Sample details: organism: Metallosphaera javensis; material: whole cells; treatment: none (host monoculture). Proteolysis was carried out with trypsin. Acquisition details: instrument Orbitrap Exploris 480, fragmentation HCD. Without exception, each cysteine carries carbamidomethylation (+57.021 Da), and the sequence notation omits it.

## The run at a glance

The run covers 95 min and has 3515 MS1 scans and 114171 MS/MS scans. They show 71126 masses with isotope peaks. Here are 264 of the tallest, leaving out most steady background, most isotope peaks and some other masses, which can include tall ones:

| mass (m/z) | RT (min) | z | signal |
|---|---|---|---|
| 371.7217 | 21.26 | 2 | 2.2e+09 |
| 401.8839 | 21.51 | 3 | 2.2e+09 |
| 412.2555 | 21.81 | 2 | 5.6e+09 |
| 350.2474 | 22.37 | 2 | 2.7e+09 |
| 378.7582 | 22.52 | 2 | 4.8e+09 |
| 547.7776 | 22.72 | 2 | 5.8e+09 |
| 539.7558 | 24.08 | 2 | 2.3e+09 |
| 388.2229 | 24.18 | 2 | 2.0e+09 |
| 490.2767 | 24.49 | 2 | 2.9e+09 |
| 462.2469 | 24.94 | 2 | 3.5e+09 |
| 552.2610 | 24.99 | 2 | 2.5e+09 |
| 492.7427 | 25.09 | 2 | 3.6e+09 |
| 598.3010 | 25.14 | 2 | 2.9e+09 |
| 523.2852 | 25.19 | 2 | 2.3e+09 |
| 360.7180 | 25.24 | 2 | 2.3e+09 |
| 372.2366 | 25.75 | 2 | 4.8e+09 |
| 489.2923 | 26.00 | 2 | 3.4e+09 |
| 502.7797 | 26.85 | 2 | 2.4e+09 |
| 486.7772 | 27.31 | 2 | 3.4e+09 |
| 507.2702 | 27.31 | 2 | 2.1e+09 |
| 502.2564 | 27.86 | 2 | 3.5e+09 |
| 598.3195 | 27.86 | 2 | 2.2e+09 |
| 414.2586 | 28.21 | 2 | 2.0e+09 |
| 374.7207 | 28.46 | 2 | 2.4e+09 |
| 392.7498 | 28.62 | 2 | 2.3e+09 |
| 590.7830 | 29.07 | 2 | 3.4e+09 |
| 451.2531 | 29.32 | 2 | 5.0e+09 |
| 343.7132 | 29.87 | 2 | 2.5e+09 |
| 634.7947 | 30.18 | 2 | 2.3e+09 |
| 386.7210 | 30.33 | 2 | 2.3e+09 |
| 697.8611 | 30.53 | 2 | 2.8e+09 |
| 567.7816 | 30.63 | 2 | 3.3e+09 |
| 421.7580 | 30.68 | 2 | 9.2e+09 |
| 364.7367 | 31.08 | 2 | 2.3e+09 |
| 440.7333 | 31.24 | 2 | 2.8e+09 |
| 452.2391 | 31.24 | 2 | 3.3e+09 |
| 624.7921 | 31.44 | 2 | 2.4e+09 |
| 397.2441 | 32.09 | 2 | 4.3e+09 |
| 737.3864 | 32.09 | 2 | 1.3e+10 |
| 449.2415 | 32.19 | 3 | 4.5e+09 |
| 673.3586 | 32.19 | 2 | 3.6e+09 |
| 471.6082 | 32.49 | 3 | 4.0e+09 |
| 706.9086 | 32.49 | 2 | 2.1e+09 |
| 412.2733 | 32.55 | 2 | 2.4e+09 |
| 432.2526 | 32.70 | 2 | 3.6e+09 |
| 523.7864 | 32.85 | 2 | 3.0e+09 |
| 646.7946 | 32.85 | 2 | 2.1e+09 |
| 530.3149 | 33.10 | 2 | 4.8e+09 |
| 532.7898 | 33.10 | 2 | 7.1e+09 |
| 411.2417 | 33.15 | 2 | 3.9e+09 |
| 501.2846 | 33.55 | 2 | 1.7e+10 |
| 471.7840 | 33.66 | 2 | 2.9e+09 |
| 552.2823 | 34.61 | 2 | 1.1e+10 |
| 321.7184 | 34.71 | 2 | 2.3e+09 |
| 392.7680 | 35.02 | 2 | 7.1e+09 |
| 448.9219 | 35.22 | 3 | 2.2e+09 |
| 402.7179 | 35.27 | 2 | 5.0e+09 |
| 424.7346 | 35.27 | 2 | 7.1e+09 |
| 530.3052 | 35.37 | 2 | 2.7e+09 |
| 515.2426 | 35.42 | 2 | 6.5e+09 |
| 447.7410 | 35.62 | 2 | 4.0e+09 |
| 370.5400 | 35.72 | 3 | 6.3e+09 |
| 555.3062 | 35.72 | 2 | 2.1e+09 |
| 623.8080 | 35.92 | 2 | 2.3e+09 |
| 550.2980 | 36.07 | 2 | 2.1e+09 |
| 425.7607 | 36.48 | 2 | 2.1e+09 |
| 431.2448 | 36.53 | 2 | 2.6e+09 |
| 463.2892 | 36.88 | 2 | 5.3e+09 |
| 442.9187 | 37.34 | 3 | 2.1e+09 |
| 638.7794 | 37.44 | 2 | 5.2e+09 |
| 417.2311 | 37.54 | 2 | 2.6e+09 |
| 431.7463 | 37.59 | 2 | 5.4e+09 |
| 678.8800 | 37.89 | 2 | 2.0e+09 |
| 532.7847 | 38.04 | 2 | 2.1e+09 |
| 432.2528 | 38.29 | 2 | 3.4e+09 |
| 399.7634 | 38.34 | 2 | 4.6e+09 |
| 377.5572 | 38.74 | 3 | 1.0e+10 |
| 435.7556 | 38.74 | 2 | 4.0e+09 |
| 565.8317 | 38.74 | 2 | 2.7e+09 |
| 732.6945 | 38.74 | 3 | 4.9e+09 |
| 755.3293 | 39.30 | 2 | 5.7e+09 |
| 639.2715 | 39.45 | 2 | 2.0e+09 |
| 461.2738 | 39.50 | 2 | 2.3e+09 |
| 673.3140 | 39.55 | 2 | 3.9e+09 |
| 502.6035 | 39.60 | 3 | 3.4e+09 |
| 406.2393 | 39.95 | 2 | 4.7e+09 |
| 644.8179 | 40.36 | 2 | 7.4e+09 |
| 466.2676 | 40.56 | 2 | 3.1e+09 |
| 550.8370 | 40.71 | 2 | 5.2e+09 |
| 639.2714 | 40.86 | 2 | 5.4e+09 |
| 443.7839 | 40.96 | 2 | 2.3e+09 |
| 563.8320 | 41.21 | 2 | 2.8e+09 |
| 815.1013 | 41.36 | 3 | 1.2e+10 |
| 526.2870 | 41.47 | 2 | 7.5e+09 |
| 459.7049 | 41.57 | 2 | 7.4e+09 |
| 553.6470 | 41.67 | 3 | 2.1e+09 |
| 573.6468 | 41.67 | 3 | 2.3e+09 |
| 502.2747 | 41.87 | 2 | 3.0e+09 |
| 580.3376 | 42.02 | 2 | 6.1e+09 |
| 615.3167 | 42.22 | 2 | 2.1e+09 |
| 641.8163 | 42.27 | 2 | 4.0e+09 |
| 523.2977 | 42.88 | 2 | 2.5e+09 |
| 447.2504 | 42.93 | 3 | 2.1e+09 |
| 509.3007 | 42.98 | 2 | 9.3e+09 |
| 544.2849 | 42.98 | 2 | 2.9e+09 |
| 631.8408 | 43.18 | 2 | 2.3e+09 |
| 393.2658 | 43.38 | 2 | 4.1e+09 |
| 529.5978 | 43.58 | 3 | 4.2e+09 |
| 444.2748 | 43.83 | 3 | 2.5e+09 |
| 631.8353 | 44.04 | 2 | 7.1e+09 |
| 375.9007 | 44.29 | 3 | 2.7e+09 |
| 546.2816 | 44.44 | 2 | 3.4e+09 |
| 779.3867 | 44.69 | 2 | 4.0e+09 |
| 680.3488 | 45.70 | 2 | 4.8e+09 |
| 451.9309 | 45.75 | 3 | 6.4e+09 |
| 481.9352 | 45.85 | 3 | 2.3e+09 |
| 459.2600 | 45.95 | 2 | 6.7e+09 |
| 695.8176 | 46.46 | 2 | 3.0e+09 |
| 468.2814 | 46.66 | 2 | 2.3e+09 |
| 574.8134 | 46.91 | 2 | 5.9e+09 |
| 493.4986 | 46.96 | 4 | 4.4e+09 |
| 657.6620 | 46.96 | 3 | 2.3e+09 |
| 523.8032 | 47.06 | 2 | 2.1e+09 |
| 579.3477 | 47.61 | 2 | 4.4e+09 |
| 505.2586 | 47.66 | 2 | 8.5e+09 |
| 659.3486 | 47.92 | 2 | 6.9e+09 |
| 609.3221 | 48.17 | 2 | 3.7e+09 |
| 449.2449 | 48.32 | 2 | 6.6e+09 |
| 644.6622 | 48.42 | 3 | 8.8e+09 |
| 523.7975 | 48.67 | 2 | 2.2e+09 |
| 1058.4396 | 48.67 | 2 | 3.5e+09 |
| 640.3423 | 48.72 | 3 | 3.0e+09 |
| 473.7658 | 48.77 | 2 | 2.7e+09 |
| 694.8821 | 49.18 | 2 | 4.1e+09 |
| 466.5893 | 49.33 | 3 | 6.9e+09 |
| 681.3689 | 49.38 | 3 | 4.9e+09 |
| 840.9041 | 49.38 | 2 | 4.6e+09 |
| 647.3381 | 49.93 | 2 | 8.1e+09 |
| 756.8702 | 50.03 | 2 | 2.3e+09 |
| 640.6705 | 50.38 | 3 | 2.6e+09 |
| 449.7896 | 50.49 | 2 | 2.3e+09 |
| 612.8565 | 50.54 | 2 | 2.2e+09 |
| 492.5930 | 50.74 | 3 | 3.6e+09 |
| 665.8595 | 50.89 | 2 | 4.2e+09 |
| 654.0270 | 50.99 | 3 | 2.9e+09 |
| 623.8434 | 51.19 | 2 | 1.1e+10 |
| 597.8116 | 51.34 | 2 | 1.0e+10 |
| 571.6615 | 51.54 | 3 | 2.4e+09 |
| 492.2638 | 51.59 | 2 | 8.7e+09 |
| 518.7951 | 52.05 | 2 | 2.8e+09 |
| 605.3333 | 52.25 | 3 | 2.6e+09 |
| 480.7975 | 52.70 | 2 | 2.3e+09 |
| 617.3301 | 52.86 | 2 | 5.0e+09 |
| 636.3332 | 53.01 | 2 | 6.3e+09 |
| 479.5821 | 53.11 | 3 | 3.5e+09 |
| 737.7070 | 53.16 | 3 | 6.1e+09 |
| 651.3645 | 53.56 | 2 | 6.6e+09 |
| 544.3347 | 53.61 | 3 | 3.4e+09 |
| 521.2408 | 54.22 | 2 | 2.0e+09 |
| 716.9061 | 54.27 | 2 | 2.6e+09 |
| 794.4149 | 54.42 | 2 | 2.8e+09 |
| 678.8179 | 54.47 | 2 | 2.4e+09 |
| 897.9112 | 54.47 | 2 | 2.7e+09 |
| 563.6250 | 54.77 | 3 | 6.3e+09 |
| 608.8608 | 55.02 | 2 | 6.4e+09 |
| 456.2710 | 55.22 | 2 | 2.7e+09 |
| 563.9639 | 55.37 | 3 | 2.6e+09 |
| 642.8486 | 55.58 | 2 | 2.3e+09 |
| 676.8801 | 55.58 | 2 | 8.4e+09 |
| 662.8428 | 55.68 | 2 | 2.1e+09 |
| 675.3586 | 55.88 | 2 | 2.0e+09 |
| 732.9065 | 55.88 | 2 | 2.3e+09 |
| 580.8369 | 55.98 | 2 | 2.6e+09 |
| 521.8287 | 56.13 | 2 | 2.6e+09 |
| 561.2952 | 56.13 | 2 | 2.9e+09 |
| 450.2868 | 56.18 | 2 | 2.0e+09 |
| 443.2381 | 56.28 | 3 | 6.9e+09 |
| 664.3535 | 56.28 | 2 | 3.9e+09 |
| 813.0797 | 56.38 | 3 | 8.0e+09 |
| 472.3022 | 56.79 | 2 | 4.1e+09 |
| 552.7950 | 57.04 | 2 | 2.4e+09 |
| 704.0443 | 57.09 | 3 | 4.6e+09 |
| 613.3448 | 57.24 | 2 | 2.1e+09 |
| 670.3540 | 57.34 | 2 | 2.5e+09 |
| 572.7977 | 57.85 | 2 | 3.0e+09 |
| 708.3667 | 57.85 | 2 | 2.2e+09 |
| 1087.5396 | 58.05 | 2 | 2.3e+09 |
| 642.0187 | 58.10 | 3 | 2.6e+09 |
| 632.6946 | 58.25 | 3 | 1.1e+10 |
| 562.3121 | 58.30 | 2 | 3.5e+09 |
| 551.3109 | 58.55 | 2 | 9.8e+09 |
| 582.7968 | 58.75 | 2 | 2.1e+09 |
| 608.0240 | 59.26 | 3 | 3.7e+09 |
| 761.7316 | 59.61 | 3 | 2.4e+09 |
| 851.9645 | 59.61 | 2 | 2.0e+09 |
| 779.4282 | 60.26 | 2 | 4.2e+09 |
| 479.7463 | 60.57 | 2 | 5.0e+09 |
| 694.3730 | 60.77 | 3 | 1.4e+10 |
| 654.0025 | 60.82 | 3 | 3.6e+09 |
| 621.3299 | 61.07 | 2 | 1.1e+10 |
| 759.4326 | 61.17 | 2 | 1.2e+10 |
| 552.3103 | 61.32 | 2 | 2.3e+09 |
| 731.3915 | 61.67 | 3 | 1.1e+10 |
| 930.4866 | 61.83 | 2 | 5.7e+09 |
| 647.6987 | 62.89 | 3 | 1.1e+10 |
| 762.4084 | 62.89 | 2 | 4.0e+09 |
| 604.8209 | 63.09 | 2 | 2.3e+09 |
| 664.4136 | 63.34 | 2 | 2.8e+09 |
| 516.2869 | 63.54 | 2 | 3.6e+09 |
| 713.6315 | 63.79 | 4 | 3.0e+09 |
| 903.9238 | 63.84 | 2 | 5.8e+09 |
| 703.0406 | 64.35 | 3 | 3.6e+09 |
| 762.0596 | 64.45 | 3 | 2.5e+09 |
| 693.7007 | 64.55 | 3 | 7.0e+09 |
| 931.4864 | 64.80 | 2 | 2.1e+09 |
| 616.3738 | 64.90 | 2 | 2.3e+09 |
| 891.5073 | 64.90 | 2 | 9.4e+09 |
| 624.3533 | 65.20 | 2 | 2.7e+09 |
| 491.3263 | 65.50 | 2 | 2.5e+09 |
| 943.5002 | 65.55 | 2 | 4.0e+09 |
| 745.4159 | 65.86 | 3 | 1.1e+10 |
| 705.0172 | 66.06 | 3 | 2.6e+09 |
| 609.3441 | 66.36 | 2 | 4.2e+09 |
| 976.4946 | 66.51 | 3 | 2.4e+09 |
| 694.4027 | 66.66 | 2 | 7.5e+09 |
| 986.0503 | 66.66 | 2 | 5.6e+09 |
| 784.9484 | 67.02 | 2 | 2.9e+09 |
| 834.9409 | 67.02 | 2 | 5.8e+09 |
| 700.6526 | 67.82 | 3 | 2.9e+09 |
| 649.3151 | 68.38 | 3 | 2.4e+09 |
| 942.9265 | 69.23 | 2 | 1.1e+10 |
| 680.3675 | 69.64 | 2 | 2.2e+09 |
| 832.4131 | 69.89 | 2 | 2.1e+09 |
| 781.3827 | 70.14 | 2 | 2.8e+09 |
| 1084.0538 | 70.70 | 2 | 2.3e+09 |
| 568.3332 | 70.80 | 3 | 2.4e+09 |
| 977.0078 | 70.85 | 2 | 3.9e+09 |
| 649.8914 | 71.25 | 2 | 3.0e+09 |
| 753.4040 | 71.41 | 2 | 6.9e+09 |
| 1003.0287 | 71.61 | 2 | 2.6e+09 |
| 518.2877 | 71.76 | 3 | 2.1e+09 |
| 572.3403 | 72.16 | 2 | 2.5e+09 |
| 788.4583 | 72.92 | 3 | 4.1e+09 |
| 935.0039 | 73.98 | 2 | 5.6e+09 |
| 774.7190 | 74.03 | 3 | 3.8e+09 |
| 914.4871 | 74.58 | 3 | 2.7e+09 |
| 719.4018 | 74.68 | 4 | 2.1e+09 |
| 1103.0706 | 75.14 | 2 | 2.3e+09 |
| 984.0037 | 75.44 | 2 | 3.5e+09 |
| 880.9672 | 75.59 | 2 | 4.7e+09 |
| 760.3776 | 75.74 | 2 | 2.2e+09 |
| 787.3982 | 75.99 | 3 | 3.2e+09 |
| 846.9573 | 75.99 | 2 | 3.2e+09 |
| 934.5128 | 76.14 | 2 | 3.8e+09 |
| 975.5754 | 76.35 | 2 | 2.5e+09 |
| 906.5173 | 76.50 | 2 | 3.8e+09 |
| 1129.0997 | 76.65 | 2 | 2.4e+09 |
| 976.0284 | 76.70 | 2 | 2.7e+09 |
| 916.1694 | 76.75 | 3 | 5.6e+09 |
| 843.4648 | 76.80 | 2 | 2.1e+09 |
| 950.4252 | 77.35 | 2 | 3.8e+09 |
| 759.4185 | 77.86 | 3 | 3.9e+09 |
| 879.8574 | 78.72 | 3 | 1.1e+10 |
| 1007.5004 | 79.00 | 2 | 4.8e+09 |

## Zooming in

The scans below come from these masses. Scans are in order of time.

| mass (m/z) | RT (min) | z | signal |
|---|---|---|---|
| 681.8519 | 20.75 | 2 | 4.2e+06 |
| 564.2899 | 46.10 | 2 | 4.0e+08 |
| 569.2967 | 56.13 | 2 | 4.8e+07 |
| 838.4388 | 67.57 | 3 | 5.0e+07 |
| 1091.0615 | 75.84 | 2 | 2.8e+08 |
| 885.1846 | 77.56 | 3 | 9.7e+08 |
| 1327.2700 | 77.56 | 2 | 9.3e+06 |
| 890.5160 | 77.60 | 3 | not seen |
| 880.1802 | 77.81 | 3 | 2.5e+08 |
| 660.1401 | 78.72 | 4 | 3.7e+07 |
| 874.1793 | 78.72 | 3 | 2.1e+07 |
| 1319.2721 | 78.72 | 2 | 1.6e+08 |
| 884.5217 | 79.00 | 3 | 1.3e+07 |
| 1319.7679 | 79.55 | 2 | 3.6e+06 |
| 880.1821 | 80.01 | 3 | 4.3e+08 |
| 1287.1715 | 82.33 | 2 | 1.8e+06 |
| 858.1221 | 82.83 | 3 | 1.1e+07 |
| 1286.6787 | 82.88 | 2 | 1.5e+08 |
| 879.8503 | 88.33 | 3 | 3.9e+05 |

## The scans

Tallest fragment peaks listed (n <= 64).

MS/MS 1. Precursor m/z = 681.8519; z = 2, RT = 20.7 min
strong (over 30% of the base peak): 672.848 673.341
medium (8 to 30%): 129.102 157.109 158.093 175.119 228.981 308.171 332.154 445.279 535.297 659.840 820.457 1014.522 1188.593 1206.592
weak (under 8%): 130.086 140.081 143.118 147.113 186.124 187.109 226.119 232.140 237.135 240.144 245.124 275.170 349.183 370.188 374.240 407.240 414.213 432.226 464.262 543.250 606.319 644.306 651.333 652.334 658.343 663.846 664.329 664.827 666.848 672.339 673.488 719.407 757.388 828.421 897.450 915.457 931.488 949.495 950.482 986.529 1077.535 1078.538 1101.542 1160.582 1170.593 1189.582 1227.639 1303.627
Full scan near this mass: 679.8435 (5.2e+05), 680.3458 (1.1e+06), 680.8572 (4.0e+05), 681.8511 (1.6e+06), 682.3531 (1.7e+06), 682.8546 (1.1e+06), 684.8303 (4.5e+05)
Labelled peaks: -
Putative peptide: no confident match

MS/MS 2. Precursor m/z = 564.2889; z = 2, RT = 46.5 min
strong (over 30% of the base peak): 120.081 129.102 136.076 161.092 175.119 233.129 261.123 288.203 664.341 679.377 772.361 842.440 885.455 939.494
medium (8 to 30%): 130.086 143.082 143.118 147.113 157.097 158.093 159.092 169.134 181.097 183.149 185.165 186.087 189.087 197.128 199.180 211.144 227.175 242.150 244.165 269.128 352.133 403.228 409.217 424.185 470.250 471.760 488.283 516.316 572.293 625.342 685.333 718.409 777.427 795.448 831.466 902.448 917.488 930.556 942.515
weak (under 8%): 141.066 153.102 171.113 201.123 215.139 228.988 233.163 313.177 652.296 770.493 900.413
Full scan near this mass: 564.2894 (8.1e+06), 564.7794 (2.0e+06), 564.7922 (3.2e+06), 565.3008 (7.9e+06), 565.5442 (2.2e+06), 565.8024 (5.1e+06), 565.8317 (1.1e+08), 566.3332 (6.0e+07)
Labelled peaks:
ion	m/z
y1 +R	175.119
y2 +L	288.203
y3 +D	403.228
y4 +I	516.316
y5 +Y	679.377
y6 +Y	842.440
y7 +P	939.494
y7^2	470.250
b2 +TS	189.087
y1-NH3	158.093
a2	161.092
int. PYY	424.185
int. PYYID	652.296
imm Y	136.076
Putative peptide: TSPYYIDLR
Confidence: 0.99

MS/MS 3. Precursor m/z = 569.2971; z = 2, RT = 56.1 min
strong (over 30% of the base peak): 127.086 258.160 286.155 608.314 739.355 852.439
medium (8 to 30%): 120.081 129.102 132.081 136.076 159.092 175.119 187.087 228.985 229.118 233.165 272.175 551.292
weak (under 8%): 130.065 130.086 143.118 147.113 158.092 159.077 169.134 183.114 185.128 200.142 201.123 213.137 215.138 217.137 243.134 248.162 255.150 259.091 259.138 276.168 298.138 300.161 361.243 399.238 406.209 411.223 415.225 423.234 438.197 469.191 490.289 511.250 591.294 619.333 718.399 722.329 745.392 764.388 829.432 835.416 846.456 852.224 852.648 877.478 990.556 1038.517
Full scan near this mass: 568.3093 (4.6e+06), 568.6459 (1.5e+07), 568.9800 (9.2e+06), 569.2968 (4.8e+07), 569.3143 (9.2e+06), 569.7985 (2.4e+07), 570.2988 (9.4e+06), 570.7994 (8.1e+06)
Labelled peaks:
ion	m/z
y1 +R	175.119
y2 +T	276.168
y3 +F	423.234
y5 +GA	551.292
y6 +G	608.314
y7 +M	739.355
y8 +I	852.439
y9 +W	1038.517
b2 +VW	286.155
b3 +I	399.238
y1-NH3	158.092
y2-NH3	259.138
y3-NH3	406.209
y7-NH3	722.329
y8-NH3	835.416
y9-NH3^2	511.250
a2	258.160
imm F	120.081
imm W	159.092
Putative peptide: VWIMGGAFTR
Confidence: 0.99

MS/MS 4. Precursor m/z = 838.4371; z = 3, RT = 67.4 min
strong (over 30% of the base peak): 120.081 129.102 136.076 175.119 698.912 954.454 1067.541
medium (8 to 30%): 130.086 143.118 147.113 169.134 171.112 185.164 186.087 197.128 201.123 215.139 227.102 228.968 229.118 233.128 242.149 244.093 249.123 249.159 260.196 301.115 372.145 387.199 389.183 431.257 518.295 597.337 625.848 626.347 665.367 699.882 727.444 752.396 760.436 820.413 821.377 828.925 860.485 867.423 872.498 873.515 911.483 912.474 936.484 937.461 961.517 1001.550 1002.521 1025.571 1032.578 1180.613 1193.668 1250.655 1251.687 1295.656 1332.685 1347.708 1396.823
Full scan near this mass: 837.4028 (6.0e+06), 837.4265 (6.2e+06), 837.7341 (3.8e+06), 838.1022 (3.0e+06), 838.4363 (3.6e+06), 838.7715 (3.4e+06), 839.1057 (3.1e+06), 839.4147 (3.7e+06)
Labelled peaks:
ion	m/z
y1 +K	147.113
y2 +L	260.196
y4 +GN	431.257
y5 +S	518.295
y6 +F	665.367
y7 +S	752.396
y8 +D	867.423
y9 +S	954.454
y10 +L	1067.541
y11 +L	1180.613
y12 +D	1295.656
b7	727.444
b10 +YAA	1032.578
b13 +GQD	1332.685
y1-H2O	129.102
y1-NH3	130.086
b8-H2O	872.498
int. LG-CO	143.118
int. LG	171.112
int. GQ	186.087
int. LS	201.123
int. DL	229.118
int. QD	244.093
int. GQD	301.115
imm F	120.081
imm Y	136.076
Putative peptide: VSKELGLYAAGQDLLSDSFSGNLK with an M+1 precursor
Confidence: 0.99

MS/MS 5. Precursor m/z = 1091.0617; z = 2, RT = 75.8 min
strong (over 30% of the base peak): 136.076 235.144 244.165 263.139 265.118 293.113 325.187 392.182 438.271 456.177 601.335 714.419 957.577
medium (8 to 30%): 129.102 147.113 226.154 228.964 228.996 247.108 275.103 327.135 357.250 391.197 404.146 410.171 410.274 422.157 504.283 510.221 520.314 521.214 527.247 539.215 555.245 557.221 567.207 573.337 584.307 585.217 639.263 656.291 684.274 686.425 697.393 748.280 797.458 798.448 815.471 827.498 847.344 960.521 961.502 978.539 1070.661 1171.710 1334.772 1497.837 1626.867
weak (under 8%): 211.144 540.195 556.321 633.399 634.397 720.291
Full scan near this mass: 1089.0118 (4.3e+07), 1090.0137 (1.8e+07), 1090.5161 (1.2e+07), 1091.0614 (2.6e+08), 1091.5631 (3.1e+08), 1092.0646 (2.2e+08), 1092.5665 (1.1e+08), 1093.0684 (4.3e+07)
Labelled peaks:
ion	m/z
y1 +K	147.113
y2 +P	244.165
y3 +I	357.250
y4 +Y	520.314
y5 +L	633.399
y8 +PLN	957.577
y9 +L	1070.661
y10 +T	1171.710
y11 +Y	1334.772
y12 +Y	1497.837
y13 +E	1626.867
b2 +VY	263.139
b3 +E	392.182
b4 +Y	555.245
b6 +EY	847.344
y1-H2O	129.102
y2-H2O	226.154
a2	235.144
a4	527.247
int. LP	211.144
int. YT-H2O	247.108
int. YT	265.118
int. YE-H2O	275.103
int. YE	293.113
int. PLN	325.187
int. YY	327.135
int. NLY	391.197
int. EYE-H2O	404.146
int. EYE	422.157
int. LPLN	438.271
int. YEY	456.177
int. LNLY	504.283
int. EYYT	557.221
int. YEYE	585.217
int. PLNLY	601.335
int. PLNLYI	714.419
imm Y	136.076
Putative peptide: VYEYEYYTLPLNLYIPK
Confidence: 0.99

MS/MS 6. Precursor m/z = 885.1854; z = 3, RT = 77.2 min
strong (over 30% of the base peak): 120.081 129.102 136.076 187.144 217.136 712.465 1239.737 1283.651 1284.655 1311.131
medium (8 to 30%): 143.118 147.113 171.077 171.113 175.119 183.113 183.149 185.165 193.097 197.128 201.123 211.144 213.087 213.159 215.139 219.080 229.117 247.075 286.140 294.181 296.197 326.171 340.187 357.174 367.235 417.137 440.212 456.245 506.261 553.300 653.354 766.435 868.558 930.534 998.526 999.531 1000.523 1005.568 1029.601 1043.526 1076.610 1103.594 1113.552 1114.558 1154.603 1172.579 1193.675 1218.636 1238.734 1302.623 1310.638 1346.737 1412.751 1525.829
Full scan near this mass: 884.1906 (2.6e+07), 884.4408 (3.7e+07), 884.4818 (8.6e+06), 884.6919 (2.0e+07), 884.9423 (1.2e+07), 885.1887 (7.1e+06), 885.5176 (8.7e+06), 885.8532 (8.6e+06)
Labelled peaks: -
Putative peptide: none found

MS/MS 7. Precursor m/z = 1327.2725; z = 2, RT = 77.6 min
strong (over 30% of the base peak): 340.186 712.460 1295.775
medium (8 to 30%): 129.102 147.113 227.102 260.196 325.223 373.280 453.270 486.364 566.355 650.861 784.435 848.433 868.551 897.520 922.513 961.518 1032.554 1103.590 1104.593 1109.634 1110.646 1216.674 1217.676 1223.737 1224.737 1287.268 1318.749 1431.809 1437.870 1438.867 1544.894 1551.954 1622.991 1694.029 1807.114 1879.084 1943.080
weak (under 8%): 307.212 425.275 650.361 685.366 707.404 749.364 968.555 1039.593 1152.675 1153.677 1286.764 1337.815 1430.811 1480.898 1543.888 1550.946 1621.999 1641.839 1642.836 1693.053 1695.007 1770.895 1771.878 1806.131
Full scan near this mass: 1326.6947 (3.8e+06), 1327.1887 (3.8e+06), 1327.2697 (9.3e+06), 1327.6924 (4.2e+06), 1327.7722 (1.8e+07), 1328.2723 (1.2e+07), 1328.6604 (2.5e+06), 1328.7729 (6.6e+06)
Labelled peaks:
ion	m/z
y1 +K	147.113
y2 +I	260.196
y3 +I	373.280
y4 +I	486.364
y6 +PE	712.460
y8 +GV	868.551
y10 +NQ	1110.646
y11 +L	1223.737
y13 +TL	1437.870
y14 +L	1550.946
y15 +A	1621.999
b3 +KPV	325.223
b6 +M[+15.9949]NY	749.364
b7 +V	848.433
b8 +L	961.518
b9 +A	1032.554
b10 +A	1103.590
b11 +L	1216.674
b13 +TL	1430.811
b14 +L	1543.888
y1-H2O	129.102
b3-H2O	307.212
b6-CH4SO	685.366
b7-CH4SO	784.435
b8-CH4SO	897.520
b9-CH4SO	968.555
b10-CH4SO	1039.593
b11-CH4SO	1152.675
b12-H2O^2	650.361
precursor-NH3^2	1318.749
int. PE	227.102
int. PEI	340.186
int. PEII	453.270
int. PEIII	566.355
b12-H2O^2 isotope	650.861
b10 isotope	1104.593
b11-CH4SO isotope	1153.677
b11 isotope	1217.676
y11 isotope	1224.737
b13 isotope	1431.809
y13 isotope	1438.867
b14 isotope	1544.894
y14 isotope	1551.954
y15 isotope	1622.991
Putative peptide: KPVM[+15.9949]NYVLAALTLLNQGVPEIIIK
Confidence: 0.99

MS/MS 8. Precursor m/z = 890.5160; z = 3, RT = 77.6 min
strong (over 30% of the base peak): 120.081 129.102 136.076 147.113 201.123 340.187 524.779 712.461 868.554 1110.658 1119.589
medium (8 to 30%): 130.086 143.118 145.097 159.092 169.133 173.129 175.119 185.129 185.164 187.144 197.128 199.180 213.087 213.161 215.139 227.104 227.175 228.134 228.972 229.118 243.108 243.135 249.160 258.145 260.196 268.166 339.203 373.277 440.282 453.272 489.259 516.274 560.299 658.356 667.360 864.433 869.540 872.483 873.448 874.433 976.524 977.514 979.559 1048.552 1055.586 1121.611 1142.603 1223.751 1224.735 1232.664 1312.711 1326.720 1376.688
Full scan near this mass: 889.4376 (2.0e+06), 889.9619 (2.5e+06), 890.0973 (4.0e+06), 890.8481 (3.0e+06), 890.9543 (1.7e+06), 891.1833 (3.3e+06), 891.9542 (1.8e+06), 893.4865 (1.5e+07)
Compared with scan 7, this peptide measures about 16.00 Da heavier. Recurring here: that scan's y1, y2, y3, y6, y8, y10 and y11. Moved by the same mass: that scan's b7 to 864.433, b8 to 977.514, b9 to 1048.552, b10 to 1119.589, b11 to 1232.664.
Labelled peaks:
ion	m/z
y1 +K	147.113
y2 +I	260.196
y3 +I	373.277
y3^2	187.144
y6 +PEI	712.461
y8 +GV	868.554
y10 +NQ	1110.658
y11 +L	1223.751
b7	864.433
b8 +L	977.514
b8^2	489.259
b9 +A	1048.552
b9^2	524.779
b10 +A	1119.589
b10^2	560.299
b11 +L	1232.664
b12^2 +T	667.360
b18^2	979.559
y1-H2O	129.102
y1-NH3	130.086
b9-NH3^2	516.274
b10-CH4SO	1055.586
b12-H2O^2	658.356
int. VP-CO	169.133
int. LA	185.129
int. VL-CO	185.164
int. VP	197.128
int. LL-CO	199.180
int. VL	213.161
int. LT	215.139
int. PE	227.104
int. LL	227.175
int. LN	228.134
int. NQ	243.108
int. EI	243.135
int. PEI	340.187
int. PEII	453.272
imm Y	136.076
Putative peptide: KP[+15.9949]VM[+15.9949]NYVLAALTLLNQGVPEIIIK
Confidence: 0.70

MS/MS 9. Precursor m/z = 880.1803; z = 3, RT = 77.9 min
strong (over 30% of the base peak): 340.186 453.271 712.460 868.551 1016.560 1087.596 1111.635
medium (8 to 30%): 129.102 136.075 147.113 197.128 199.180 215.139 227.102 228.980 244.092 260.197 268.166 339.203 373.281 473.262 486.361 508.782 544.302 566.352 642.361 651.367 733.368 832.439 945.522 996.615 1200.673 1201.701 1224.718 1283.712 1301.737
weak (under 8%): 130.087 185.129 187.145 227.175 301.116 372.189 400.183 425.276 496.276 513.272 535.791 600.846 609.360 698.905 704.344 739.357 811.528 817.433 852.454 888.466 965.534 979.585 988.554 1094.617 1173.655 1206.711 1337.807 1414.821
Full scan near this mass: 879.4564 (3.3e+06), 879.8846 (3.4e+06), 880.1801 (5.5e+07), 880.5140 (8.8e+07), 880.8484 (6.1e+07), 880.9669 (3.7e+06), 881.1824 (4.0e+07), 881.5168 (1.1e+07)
Relative to scan 7, the neutral mass is about 15.01 Da lighter. The peaks in common include that scan's y1, y2, y3, y4, y6 and y8.
Labelled peaks:
ion	m/z
y1 +K	147.113
y2 +I	260.197
y3 +I	373.281
y3^2	187.145
y4 +I	486.361
y6 +PE	712.460
y7 +V	811.528
y8 +G	868.551
y9 +Q	996.615
y10 +N[+0.9840]	1111.635
y11 +L	1224.718
y12 +L	1337.807
b6	733.368
b7 +V	832.439
b8 +L	945.522
b8^2	473.262
b9 +A	1016.560
b9^2	508.782
b10 +A	1087.596
b10^2	544.302
b11 +L	1200.673
b11^2	600.846
b12 +T	1301.737
b12^2	651.367
b13 +L	1414.821
y1-H2O	129.102
y1-NH3	130.087
y9-NH3	979.585
y10-NH3	1094.617
y11-H2O	1206.711
b10-NH3^2	535.791
b12-H2O	1283.712
b12-H2O^2	642.361
b13-H2O^2	698.905
int. LA	185.129
int. PV	197.128
int. LL-CO	199.180
int. LT	215.139
int. PE	227.102
int. LL	227.175
int. N[+0.9840]Q	244.092
int. N[+0.9840]QG	301.116
int. PEI	340.186
int. N[+0.9840]QGV	400.183
int. PEII	453.271
int. PEIII	566.352
int. PVMNYV	704.344
imm Y	136.075
Putative peptide: KPVMNYVLAALTLLN[+0.9840]QGVPEIIIK
Confidence: 0.95

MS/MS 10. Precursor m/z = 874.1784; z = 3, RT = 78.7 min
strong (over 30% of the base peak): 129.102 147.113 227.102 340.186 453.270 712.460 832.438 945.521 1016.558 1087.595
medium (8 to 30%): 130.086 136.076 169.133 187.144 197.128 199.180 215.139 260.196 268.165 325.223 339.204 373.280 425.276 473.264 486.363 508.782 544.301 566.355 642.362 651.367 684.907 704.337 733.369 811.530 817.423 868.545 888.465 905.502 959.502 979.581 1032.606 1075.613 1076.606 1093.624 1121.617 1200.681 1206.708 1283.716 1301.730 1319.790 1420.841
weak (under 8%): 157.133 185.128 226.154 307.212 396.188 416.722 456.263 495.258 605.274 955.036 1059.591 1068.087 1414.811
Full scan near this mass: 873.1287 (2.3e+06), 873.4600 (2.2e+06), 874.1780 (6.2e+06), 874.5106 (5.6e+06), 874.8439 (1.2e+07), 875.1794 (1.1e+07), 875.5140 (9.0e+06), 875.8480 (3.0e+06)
Labelled peaks:
ion	m/z
y1 +K	147.113
y2 +I	260.196
y3 +I	373.280
y3^2	187.144
y4 +I	486.363
y6 +PE	712.460
y7 +V	811.530
y8 +G	868.545
y10 +N[-17.0265]Q	1093.624
y11 +L	1206.708
y12 +L	1319.790
y13 +T	1420.841
b2 +KP	226.154
b3 +V	325.223
b4 +M	456.263
b6 +NY	733.369
b7 +V	832.438
b7^2	416.722
b8 +L	945.521
b8^2	473.264
b9 +A	1016.558
b9^2	508.782
b10 +A	1087.595
b10^2	544.301
b11 +L	1200.681
b12 +T	1301.730
b12^2	651.367
b13 +L	1414.811
b17^2	905.502
b18^2 +V	955.036
b20^2 +PE	1068.087
y1-H2O	129.102
y1-NH3	130.086
y9-NH3	979.581
y10-H2O	1075.613
y10-NH3	1076.606
b3-H2O	307.212
b12-H2O	1283.716
b12-H2O^2	642.362
int. LA-CO	157.133
int. PV-CO	169.133
int. LA	185.128
int. PV	197.128
int. LT	215.139
int. PE	227.102
int. PEI	340.186
int. LN[-17.0265]QG	396.188
int. PEII	453.270
int. PEIII	566.355
int. PVMNY	605.274
imm Y	136.076
Putative peptide: KPVMNYVLAALTLLN[-17.0265]QGVPEIIIK
Confidence: 0.40
Not ruled out: KPVMNYVLAALTLLNQ[-17.0265]GVPEIIIK (prob. 0.30)
The peaks do not settle the modification site.

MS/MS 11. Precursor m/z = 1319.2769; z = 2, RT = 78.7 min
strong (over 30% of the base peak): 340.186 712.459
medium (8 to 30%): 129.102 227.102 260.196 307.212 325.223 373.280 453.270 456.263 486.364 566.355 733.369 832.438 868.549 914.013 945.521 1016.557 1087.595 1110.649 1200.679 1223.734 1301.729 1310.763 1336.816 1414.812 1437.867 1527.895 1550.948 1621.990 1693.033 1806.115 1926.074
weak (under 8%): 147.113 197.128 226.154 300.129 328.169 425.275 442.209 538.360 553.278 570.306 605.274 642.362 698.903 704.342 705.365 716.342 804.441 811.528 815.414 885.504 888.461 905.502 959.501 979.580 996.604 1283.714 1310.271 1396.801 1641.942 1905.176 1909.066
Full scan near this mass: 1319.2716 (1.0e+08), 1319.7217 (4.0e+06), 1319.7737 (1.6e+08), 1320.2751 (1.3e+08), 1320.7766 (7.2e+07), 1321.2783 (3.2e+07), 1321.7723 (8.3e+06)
Against scan 9, this peptide measures about 0.98 Da lighter. The peaks in common include scan 9's y1, y2, y3, y4, y6, y7, y8 and y9. Shifted by that mass: scan 9's y10 to 1110.649, y11 to 1223.734, y12 to 1336.816.
Labelled peaks:
ion	m/z
y1 +K	147.113
y2 +I	260.196
y3 +I	373.280
y4 +I	486.364
y6 +PE	712.459
y7 +V	811.528
y8 +G	868.549
y9 +Q	996.604
y10 +N	1110.649
y11 +L	1223.734
y12 +L	1336.816
y13 +T	1437.867
y14 +L	1550.948
y15 +A	1621.990
y16 +A	1693.033
y17 +L	1806.115
y18 +V	1905.176
b2 +KP	226.154
b3 +V	325.223
b4 +M	456.263
b5 +N	570.306
b6 +Y	733.369
b7 +V	832.438
b8 +L	945.521
b9 +A	1016.557
b10 +A	1087.595
b11 +L	1200.679
b12 +T	1301.729
b13 +L	1414.812
b14 +L	1527.895
b15 +N	1641.942
b16^2 +Q	885.504
b17^2 +G	914.013
b18 +V	1926.074
y1-H2O	129.102
y9-NH3	979.580
b3-H2O	307.212
b5-NH3	553.278
b6-NH3	716.342
b7-NH3	815.414
b12-H2O	1283.714
b12-H2O^2	642.362
b13-H2O	1396.801
b13-H2O^2	698.903
b17-NH3^2	905.502
b18-NH3	1909.066
a7	804.441
precursor-H2O^2	1310.271
precursor-NH3^2	1310.763
int. PV	197.128
int. PE	227.102
int. NQG	300.129
int. PVM	328.169
int. PEI	340.186
int. PVMN	442.209
int. PEII	453.270
int. PEIII	566.355
int. PVMNY	605.274
int. PVMNYV	704.342
Putative peptide: KPVMNYVLAALTLLNQGVPEIIIK
Confidence: 0.99

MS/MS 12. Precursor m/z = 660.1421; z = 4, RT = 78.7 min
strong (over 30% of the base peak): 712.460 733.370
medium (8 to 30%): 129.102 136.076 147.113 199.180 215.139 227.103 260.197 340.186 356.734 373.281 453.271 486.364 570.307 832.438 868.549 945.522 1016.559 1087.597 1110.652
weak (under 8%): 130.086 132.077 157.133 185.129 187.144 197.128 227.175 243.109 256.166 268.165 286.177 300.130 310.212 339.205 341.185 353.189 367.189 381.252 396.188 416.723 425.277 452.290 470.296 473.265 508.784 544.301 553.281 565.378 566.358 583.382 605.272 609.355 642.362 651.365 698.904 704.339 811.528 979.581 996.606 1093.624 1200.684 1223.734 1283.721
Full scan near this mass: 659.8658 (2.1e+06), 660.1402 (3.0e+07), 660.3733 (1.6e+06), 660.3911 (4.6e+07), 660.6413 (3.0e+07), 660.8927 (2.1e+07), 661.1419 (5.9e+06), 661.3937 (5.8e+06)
The same neutral mass as scan 11, in a different charge state and at about the same time. The peaks in common include scan 11's y3, y4, y6, y7, y8, y9, y10 and y11.
Labelled peaks:
ion	m/z
y1 +K	147.113
y2 +I	260.197
y3 +I	373.281
y3^2	187.144
y4 +I	486.364
y6 +PE	712.460
y6^2	356.734
y7 +V	811.528
y8 +G	868.549
y9 +Q	996.606
y10 +N	1110.652
y11 +L	1223.734
b5	570.307
b6 +Y	733.370
b6^2	367.189
b7 +V	832.438
b7^2	416.723
b8 +L	945.522
b8^2	473.265
b9 +A	1016.559
b9^2	508.784
b10 +A	1087.597
b10^2	544.301
b11 +L	1200.684
b12^2 +T	651.365
y1-H2O	129.102
y1-NH3	130.086
y9-NH3	979.581
y10-NH3	1093.624
b5-NH3	553.281
b12-H2O	1283.721
b12-H2O^2	642.362
b13-H2O^2	698.904
int. LA-CO	157.133
int. LA	185.129
int. PV	197.128
int. LL-CO	199.180
int. LT	215.139
int. PE	227.103
int. LL	227.175
int. NQ	243.109
int. LAA	256.166
int. ALT-H2O	268.165
int. ALT	286.177
int. NQG	300.130
int. PEI	340.186
int. PEII	453.271
int. PEIII	566.358
int. PVMNY	605.272
int. PVMNYV	704.339
imm Y	136.076
Putative peptide: KPVMNYVLAALTLLNQGVPEIIIK
Confidence: 0.99

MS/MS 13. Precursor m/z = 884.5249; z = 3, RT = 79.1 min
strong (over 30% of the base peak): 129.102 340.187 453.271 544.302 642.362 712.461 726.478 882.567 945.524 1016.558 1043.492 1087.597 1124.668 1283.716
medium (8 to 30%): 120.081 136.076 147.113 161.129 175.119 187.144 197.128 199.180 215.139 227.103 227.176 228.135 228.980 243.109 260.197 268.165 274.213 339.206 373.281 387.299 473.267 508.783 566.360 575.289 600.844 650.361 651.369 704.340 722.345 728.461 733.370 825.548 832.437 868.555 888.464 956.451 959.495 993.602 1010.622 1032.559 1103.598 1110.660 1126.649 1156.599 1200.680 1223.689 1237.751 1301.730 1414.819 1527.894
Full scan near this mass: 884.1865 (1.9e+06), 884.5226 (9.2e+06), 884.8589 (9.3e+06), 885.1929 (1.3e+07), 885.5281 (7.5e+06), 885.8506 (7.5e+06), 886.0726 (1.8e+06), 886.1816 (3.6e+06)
Against scan 12, this peptide measures about 14.01 Da heavier. Recurring here: that scan's b10, b10^2, b11, b12^2, y1, y2, y3 and y3^2. Shifted by that mass: scan 12's y6 to 726.478, y7 to 825.548, y8 to 882.567, y9 to 1010.622, y10 to 1124.668.
Labelled peaks:
ion	m/z
y1 +K	147.113
y2 +I	260.197
y3 +I	373.281
y3^2	187.144
y6 +PE[+14.0157]I	726.478
y7 +V	825.548
y8 +G	882.567
y9 +Q	1010.622
y10 +N	1124.668
y11 +L	1237.751
b6	733.370
b7 +V	832.437
b8 +L	945.524
b8^2	473.267
b9 +A	1016.558
b9^2	508.783
b10 +A	1087.597
b10^2	544.302
b11 +L	1200.680
b11^2	600.844
b12 +T	1301.730
b12^2	651.369
b13 +L	1414.819
b14 +L	1527.894
y1-H2O	129.102
y9-NH3	993.602
b12-H2O	1283.716
b12-H2O^2	642.362
int. PV	197.128
int. LL-CO	199.180
int. LT	215.139
int. LL	227.176
int. LN	228.135
int. NQ	243.109
int. VPE[+14.0157]	340.187
int. VPE[+14.0157]I	453.271
int. PVMNYV	704.340
imm Y	136.076
Putative peptide: KPVMNYVLAALTLLNQGVPE[+14.0157]IIIK
Confidence: 0.75
Not ruled out: KPVMNYVLAALTLLNQGVPEIIIK[+14.0157] (prob. 0.10)
The peaks do not settle the modification site.

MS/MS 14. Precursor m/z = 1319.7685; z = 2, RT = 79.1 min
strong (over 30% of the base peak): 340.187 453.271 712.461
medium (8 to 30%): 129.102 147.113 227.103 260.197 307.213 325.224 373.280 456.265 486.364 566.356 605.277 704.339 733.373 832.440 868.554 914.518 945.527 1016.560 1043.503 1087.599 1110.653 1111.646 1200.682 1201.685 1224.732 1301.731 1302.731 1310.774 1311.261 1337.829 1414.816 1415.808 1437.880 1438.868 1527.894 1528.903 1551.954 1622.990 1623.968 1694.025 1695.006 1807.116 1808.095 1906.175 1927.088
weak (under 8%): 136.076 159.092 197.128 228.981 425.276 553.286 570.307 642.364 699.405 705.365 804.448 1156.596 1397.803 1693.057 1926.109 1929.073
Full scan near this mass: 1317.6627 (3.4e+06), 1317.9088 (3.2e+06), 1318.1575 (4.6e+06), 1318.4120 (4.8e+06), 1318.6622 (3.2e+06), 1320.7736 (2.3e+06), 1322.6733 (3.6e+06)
Same neutral mass as scan 9, in a different charge state. A modification may sit on another residue here, which would move the fragments between the two sites. Shared peaks include that scan's y2, y3, y4, y6, y8, y10, y11 and y12.
Labelled peaks:
ion	m/z
y1 +K	147.113
y2 +I	260.197
y3 +I	373.280
y4 +I	486.364
y6 +PE	712.461
y8 +GV	868.554
y10 +NQ[+0.9840]	1111.646
y11 +L	1224.732
y12 +L	1337.829
y13 +T	1438.868
y14 +L	1551.954
y15 +A	1622.990
y16 +A	1694.025
y17 +L	1807.116
y18 +V	1906.175
b3 +KPV	325.224
b4 +M	456.265
b5 +N	570.307
b6 +Y	733.373
b7 +V	832.440
b8 +L	945.527
b9 +A	1016.560
b10 +A	1087.599
b11 +L	1200.682
b12 +T	1301.731
b13 +L	1414.816
b14 +L	1527.894
b17^2 +NQ[+0.9840]G	914.518
b18 +V	1927.088
y1-H2O	129.102
b3-H2O	307.213
b5-NH3	553.286
b12-H2O^2	642.364
b13-NH3	1397.803
b13-NH3^2	699.405
a7	804.448
precursor-H2O^2	1310.774
precursor-NH3^2	1311.261
int. PV	197.128
int. PE	227.103
int. PEI	340.187
int. PEII	453.271
int. PEIII	566.356
int. PVMNY	605.277
imm Y	136.076
b11 isotope	1201.685
b12 isotope	1302.731
b13 isotope	1415.808
b14 isotope	1528.903
Putative peptide: KPVMNYVLAALTLLNQ[+0.9840]GVPEIIIK
Confidence: 0.75
Not ruled out: KPVMNYVLAALTLLN[+0.9840]QGVPEIIIK (prob. 0.25)
The peaks do not settle the modification site.

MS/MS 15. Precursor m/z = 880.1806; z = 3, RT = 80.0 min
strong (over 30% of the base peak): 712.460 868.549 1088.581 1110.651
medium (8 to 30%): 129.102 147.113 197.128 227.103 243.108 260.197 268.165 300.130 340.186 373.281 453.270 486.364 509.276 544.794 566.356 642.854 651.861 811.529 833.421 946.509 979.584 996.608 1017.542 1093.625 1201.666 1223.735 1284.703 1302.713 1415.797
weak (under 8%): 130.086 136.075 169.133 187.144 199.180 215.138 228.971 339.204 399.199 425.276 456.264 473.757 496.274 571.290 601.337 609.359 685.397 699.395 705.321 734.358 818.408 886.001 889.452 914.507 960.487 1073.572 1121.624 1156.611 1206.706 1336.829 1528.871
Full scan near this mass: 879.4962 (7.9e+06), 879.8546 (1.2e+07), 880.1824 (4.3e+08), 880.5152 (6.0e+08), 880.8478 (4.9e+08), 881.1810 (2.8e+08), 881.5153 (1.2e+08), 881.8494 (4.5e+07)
The same precursor as scan 9, but 2 min later. A modification may sit on another residue here, which would move the fragments between the two sites. The peaks in common include that scan's y2, y3, y3^2, y4, y6, y7, y8 and y9.
Labelled peaks:
ion	m/z
y1 +K	147.113
y2 +I	260.197
y3 +I	373.281
y3^2	187.144
y4 +I	486.364
y6 +PE	712.460
y7 +V	811.529
y8 +G	868.549
y9 +Q	996.608
y10 +N	1110.651
y11 +L	1223.735
y12 +L	1336.829
b4	456.264
b5 +N[+0.9840]	571.290
b6 +Y	734.358
b7 +V	833.421
b8 +L	946.509
b8^2	473.757
b9 +A	1017.542
b9^2	509.276
b10 +A	1088.581
b10^2	544.794
b11 +L	1201.666
b11^2	601.337
b12 +T	1302.713
b12^2	651.861
b13 +L	1415.797
b14 +L	1528.871
b16^2 +NQ	886.001
b17^2 +G	914.507
y1-H2O	129.102
y1-NH3	130.086
y9-NH3	979.584
y10-NH3	1093.625
y11-NH3	1206.706
b12-H2O	1284.703
b12-H2O^2	642.854
b13-H2O^2	699.395
int. PV-CO	169.133
int. PV	197.128
int. LT	215.138
int. PE	227.103
int. NQ	243.108
int. NQG	300.130
int. PEI	340.186
int. NQGV	399.199
int. PEII	453.270
int. PEIII	566.356
imm Y	136.075
Putative peptide: KPVMN[+0.9840]YVLAALTLLNQGVPEIIIK
Confidence: 0.98

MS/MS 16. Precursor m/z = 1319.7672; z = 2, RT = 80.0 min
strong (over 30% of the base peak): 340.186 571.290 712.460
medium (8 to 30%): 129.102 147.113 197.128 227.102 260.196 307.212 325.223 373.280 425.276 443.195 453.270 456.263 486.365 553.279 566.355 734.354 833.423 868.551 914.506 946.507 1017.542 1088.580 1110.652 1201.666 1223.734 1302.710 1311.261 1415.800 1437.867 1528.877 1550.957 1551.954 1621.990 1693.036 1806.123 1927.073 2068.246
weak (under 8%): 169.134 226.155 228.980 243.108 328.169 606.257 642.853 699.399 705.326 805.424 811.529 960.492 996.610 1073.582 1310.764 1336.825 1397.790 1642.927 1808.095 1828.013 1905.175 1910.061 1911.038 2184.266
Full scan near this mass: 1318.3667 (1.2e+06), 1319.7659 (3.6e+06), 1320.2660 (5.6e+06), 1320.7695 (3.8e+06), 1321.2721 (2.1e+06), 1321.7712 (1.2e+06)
The same neutral mass as scan 15, at another charge and at about the same time. Shared peaks include scan 15's y4, y6, y7, y8, y9, y10, y11 and y12.
Labelled peaks:
ion	m/z
y1 +K	147.113
y2 +I	260.196
y3 +I	373.280
y4 +I	486.365
y6 +PE	712.460
y7 +V	811.529
y8 +G	868.551
y9 +Q	996.610
y10 +N	1110.652
y11 +L	1223.734
y12 +L	1336.825
y13 +T	1437.867
y14 +L	1550.957
y15 +A	1621.990
y16 +A	1693.036
y17 +L	1806.123
y18 +V	1905.175
y19 +Y	2068.246
b2 +KP	226.155
b3 +V	325.223
b4 +M	456.263
b5 +N[+0.9840]	571.290
b6 +Y	734.354
b7 +V	833.423
b8 +L	946.507
b9 +A	1017.542
b10 +A	1088.580
b11 +L	1201.666
b12 +T	1302.710
b13 +L	1415.800
b14 +L	1528.877
b15 +N	1642.927
b17 +QG	1828.013
b17^2	914.506
b18 +V	1927.073
y1-H2O	129.102
b3-H2O	307.212
b5-H2O	553.279
b12-H2O^2	642.853
b13-H2O	1397.790
b13-H2O^2	699.399
b18-NH3	1910.061
a7	805.424
precursor-H2O^2	1310.764
precursor-NH3^2	1311.261
int. PV-CO	169.134
int. PV	197.128
int. PE	227.102
int. NQ	243.108
int. PVM	328.169
int. PEI	340.186
int. PVMN[+0.9840]	443.195
int. PEII	453.270
int. PEIII	566.355
int. PVMN[+0.9840]Y	606.257
int. PVMN[+0.9840]YV	705.326
y14 isotope	1551.954
Putative peptide: KPVMN[+0.9840]YVLAALTLLNQGVPEIIIK
Confidence: 0.99

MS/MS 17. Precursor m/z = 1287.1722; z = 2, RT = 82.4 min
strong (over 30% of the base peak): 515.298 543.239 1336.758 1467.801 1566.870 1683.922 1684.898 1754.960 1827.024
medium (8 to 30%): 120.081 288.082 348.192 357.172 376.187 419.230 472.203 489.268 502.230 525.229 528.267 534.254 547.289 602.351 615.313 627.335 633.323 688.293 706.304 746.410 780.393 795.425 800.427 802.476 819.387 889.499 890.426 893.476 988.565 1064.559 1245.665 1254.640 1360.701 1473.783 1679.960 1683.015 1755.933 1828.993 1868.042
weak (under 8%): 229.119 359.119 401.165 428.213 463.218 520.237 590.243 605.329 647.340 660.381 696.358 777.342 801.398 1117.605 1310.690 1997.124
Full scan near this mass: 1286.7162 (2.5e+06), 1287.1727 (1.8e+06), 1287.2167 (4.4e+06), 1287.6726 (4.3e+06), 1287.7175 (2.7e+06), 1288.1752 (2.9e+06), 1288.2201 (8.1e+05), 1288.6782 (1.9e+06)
Labelled peaks:
ion	m/z
y4	489.268
y5 +L	602.351
y7 +SI	802.476
y8 +S	889.499
y9 +V	988.565
y10 +E	1117.605
y11 +Q	1245.665
y12 +D	1360.701
y13 +I	1473.783
y15 +PI	1683.922
y16 +A	1754.960
y17 +L	1868.042
b3 +DGD	288.082
b4 +L	401.165
b5 +A	472.203
b6 +A	543.239
b7 +Y	706.304
b8 +L	819.387
b9 +A	890.426
b6-H2O	525.229
b7-H2O	688.293
int. AYL	348.192
int. LAAY	419.230
int. PIIDQE	696.358
Putative peptide: DGDLAAYLAPIIDQEVSSILN[+0.9840]QVK
Confidence: 0.55
Not ruled out: DGDLAAYLAPIIDQEVSSILNQ[+0.9840]VK (prob. 0.45)
The peaks do not settle the modification site.

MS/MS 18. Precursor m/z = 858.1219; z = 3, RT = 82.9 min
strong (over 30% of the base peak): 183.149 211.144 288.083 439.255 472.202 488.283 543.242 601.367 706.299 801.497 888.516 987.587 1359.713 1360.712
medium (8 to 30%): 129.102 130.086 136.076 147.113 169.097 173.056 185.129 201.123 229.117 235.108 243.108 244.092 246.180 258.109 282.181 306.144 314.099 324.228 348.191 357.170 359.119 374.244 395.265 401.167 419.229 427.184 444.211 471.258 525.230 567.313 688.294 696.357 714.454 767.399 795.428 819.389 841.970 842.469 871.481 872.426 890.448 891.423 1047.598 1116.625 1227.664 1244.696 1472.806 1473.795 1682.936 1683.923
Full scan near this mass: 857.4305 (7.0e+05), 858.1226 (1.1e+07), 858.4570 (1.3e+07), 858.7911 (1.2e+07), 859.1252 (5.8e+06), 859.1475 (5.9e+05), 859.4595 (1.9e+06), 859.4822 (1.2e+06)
Labelled peaks:
ion	m/z
y1 +K	147.113
y2 +V	246.180
y3 +Q	374.244
y4 +N	488.283
y5 +L	601.367
y6 +I	714.454
y8 +SS	888.516
y9 +V	987.587
y10 +E	1116.625
y11 +Q	1244.696
y12 +D	1359.713
y13 +I	1472.806
y15 +PI	1682.936
y15^2	841.970
b2 +DG	173.056
b3 +D	288.083
b4 +L	401.167
b5 +A	472.202
b6 +A	543.242
b7 +Y	706.299
b8 +L	819.389
y1-H2O	129.102
y1-NH3	130.086
y4-NH3	471.258
y8-NH3	871.481
y11-NH3	1227.664
b6-H2O	525.230
b7-H2O	688.294
b9-H2O	872.426
a5	444.211
int. AP	169.097
int. PI-CO	183.149
int. LA	185.129
int. SI	201.123
int. PI	211.144
int. DL	229.117
int. AY	235.108
int. NQ	243.108
int. DQ	244.092
int. QE	258.109
int. LAP	282.181
int. AAY	306.144
int. PII	324.228
int. AYL	348.191
int. LAPI	395.265
int. LAAY	419.229
int. PIID	439.255
int. PIIDQ	567.313
int. PIIDQE	696.357
imm Y	136.076
y15^2 isotope	842.469
y12 isotope	1360.712
Putative peptide: DGDLAAYLAPIIDQEVSSILNQVK
Confidence: 0.99

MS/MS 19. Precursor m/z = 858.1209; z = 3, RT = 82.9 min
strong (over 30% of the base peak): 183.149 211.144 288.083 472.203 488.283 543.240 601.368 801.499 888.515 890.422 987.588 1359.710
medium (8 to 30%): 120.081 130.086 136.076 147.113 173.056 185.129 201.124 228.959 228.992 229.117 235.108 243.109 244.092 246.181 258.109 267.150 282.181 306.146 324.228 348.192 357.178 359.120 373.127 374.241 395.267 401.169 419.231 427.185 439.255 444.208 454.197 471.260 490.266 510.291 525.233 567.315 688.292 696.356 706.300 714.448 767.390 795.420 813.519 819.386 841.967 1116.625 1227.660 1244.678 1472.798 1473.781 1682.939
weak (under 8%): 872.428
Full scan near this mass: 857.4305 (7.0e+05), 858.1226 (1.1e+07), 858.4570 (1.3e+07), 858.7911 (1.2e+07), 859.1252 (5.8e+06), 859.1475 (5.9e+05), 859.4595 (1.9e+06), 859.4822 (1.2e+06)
The same precursor as scan 18 and at about the same time. The peaks in common include scan 18's y8, y9, y10, y11, y12, y13, y15 and y15^2.
Labelled peaks:
ion	m/z
y1 +K	147.113
y2 +V	246.181
y3 +Q	374.241
y4 +N	488.283
y5 +L	601.368
y6 +I	714.448
y8 +SS	888.515
y9 +V	987.588
y10 +E	1116.625
y11 +Q	1244.678
y12 +D	1359.710
y13 +I	1472.798
y15 +PI	1682.939
y15^2	841.967
b2 +DG	173.056
b3 +D	288.083
b4 +L	401.169
b5 +A	472.203
b6 +A	543.240
b7 +Y	706.300
b8 +L	819.386
b9 +A	890.422
y1-NH3	130.086
y4-NH3	471.260
y11-NH3	1227.660
b5-H2O	454.197
b6-H2O	525.233
b7-H2O	688.292
a5	444.208
int. PI-CO	183.149
int. LA	185.129
int. SI	201.124
int. PI	211.144
int. DL	229.117
int. AY	235.108
int. NQ	243.109
int. DQ	244.092
int. QE	258.109
int. LAP	282.181
int. AAY	306.146
int. PII	324.228
int. AYL	348.192
int. IDQ	357.178
int. LAPI	395.267
int. LAAY	419.231
int. PIID	439.255
int. PIIDQ	567.315
int. PIIDQE	696.356
imm Y	136.076
Putative peptide: DGDLAAYLAPIIDQEVSSILNQVK
Confidence: 0.99

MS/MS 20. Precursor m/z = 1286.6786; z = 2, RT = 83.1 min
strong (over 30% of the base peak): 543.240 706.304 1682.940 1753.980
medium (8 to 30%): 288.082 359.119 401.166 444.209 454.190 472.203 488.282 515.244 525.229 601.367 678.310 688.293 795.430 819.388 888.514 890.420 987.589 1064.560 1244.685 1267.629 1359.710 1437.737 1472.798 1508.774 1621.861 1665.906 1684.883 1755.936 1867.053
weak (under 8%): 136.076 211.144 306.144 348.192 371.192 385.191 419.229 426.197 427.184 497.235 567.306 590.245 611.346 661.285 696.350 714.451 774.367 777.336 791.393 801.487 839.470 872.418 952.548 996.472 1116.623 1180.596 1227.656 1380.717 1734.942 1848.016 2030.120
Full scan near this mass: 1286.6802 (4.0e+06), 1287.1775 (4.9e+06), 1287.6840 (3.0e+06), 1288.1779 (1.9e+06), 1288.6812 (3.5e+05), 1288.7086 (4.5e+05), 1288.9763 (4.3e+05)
Same neutral mass as scan 18, in a different charge state and at about the same time. Shared peaks include scan 18's y6, y8, y9, y10, y11, y12, y13 and y15.
Labelled peaks:
ion	m/z
y4	488.282
y5 +L	601.367
y6 +I	714.451
y7 +S	801.487
y8 +S	888.514
y9 +V	987.589
y10 +E	1116.623
y11 +Q	1244.685
y12 +D	1359.710
y13 +I	1472.798
y15 +PI	1682.940
y16 +A	1753.980
y17 +L	1867.053
y18 +Y	2030.120
b3 +DGD	288.082
b4 +L	401.166
b5 +A	472.203
b6 +A	543.240
b7 +Y	706.304
b8 +L	819.388
b9 +A	890.420
y11-NH3	1227.656
y15-NH3	1665.906
b5-H2O	454.190
b6-H2O	525.229
b7-H2O	688.293
b9-H2O	872.418
a5	444.209
a6	515.244
a7	678.310
a8	791.393
int. PI	211.144
int. AAY	306.144
int. AYL	348.192
int. DLAA	371.192
int. LAAY	419.229
imm Y	136.076
Putative peptide: DGDLAAYLAPIIDQEVSSILNQVK
Confidence: 0.99

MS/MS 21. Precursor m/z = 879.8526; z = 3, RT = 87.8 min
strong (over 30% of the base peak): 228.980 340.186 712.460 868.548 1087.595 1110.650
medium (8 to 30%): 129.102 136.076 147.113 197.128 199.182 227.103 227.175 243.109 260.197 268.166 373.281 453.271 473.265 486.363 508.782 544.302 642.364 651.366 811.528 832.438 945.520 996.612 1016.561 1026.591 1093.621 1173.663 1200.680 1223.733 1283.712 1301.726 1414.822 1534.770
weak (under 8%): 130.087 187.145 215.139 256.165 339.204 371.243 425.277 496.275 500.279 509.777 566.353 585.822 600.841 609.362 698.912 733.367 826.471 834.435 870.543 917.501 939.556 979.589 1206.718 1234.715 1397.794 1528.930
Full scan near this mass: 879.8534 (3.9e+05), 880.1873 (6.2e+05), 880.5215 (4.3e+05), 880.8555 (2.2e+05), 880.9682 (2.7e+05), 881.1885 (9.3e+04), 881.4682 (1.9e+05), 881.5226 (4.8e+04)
The same neutral mass as scan 11, at another charge, but 9 min later. The peaks in common include scan 11's y3, y4, y6, y7, y8, y9, y10 and y11.
Labelled peaks:
ion	m/z
y1 +K	147.113
y2 +I	260.197
y3 +I	373.281
y3^2	187.145
y4 +I	486.363
y6 +PE	712.460
y7 +V	811.528
y8 +G	868.548
y9 +Q	996.612
y10 +N	1110.650
y11 +L	1223.733
b6	733.367
b7 +V	832.438
b8 +L	945.520
b8^2	473.265
b9 +A	1016.561
b9^2	508.782
b10 +A	1087.595
b10^2	544.302
b11 +L	1200.680
b11^2	600.841
b12 +T	1301.726
b12^2	651.366
b13 +L	1414.822
y1-H2O	129.102
y1-NH3	130.087
y9-NH3	979.589
y10-NH3	1093.621
b12-H2O	1283.712
b12-H2O^2	642.364
b13-NH3	1397.794
b13-H2O^2	698.912
int. PV	197.128
int. LL-CO	199.182
int. LT	215.139
int. PE	227.103
int. LL	227.175
int. NQ	243.109
int. LAA	256.165
int. PEI	340.186
int. PEII	453.271
int. PEIII	566.353
imm Y	136.076
Putative peptide: KPVMNYVLAALTLLNQGVPEIIIK
Confidence: 0.99

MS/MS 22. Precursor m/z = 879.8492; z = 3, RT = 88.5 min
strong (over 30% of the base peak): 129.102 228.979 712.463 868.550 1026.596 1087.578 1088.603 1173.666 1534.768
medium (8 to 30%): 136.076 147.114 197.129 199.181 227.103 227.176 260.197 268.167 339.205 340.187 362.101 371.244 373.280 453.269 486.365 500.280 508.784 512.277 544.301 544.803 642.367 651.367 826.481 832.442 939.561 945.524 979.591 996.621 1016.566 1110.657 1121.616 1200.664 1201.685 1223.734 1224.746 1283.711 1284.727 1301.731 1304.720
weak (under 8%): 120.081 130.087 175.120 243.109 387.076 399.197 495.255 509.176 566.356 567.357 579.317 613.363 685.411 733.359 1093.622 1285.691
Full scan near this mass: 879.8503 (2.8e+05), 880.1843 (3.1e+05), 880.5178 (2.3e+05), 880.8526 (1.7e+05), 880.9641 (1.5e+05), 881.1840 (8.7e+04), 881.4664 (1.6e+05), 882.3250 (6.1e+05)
The same precursor as scan 21. Recurring here: that scan's y2, y3, y4, y6, y8, y9, y10 and y11.
Labelled peaks:
ion	m/z
y1 +K	147.114
y2 +I	260.197
y3 +I	373.280
y4 +I	486.365
y6 +PE	712.463
y8 +GV	868.550
y9 +Q	996.621
y10 +N	1110.657
y11 +L	1223.734
b6	733.359
b7 +V	832.442
b8 +L	945.524
b9 +A	1016.566
b9^2	508.784
b10^2 +A	544.301
b11 +L	1200.664
b12 +T	1301.731
b12^2	651.367
y1-H2O	129.102
y1-NH3	130.087
y9-NH3	979.591
y10-NH3	1093.622
b12-H2O	1283.711
b12-H2O^2	642.367
int. PV	197.129
int. LL-CO	199.181
int. PE	227.103
int. LL	227.176
int. NQ	243.109
int. PEI	340.187
int. NQGV	399.197
int. PEII	453.269
int. PEIII	566.356
imm Y	136.076
y11 isotope	1224.746
Putative peptide: KPVMNYVLAALTLLNQGVPEIIIK
Confidence: 0.99

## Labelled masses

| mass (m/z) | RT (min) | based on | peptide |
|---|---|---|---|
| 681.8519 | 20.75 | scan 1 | unassigned |
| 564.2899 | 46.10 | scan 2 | TSPYYIDLR |
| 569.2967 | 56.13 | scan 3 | VWIMGGAFTR |
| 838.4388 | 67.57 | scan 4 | VSKELGLYAAGQDLLSDSFSGNLK with an M+1 precursor |
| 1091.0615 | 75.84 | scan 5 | VYEYEYYTLPLNLYIPK |
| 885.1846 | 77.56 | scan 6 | unassigned |
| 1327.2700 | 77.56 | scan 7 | KPVM[+15.9949]NYVLAALTLLNQGVPEIIIK |
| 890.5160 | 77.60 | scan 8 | KP[+15.9949]VM[+15.9949]NYVLAALTLLNQGVPEIIIK (uncertain) |
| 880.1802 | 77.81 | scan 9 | KPVMNYVLAALTLLN[+0.9840]QGVPEIIIK |
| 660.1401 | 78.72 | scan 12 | KPVMNYVLAALTLLNQGVPEIIIK |
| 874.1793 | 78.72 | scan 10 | KPVMNYVLAALTLLN[-17.0265]QGVPEIIIK (only a guess) |
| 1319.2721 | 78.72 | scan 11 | KPVMNYVLAALTLLNQGVPEIIIK |
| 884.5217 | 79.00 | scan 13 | KPVMNYVLAALTLLNQGVPE[+14.0157]IIIK (site uncertain) |
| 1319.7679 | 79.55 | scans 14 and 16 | KPVMN[+0.9840]YVLAALTLLNQGVPEIIIK |
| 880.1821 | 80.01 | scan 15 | KPVMN[+0.9840]YVLAALTLLNQGVPEIIIK |
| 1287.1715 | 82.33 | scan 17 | DGDLAAYLAPIIDQEVSSILN[+0.9840]QVK (site uncertain) |
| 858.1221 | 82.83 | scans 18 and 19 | DGDLAAYLAPIIDQEVSSILNQVK |
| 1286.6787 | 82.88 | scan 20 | DGDLAAYLAPIIDQEVSSILNQVK |
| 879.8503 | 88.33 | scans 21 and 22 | KPVMNYVLAALTLLNQGVPEIIIK |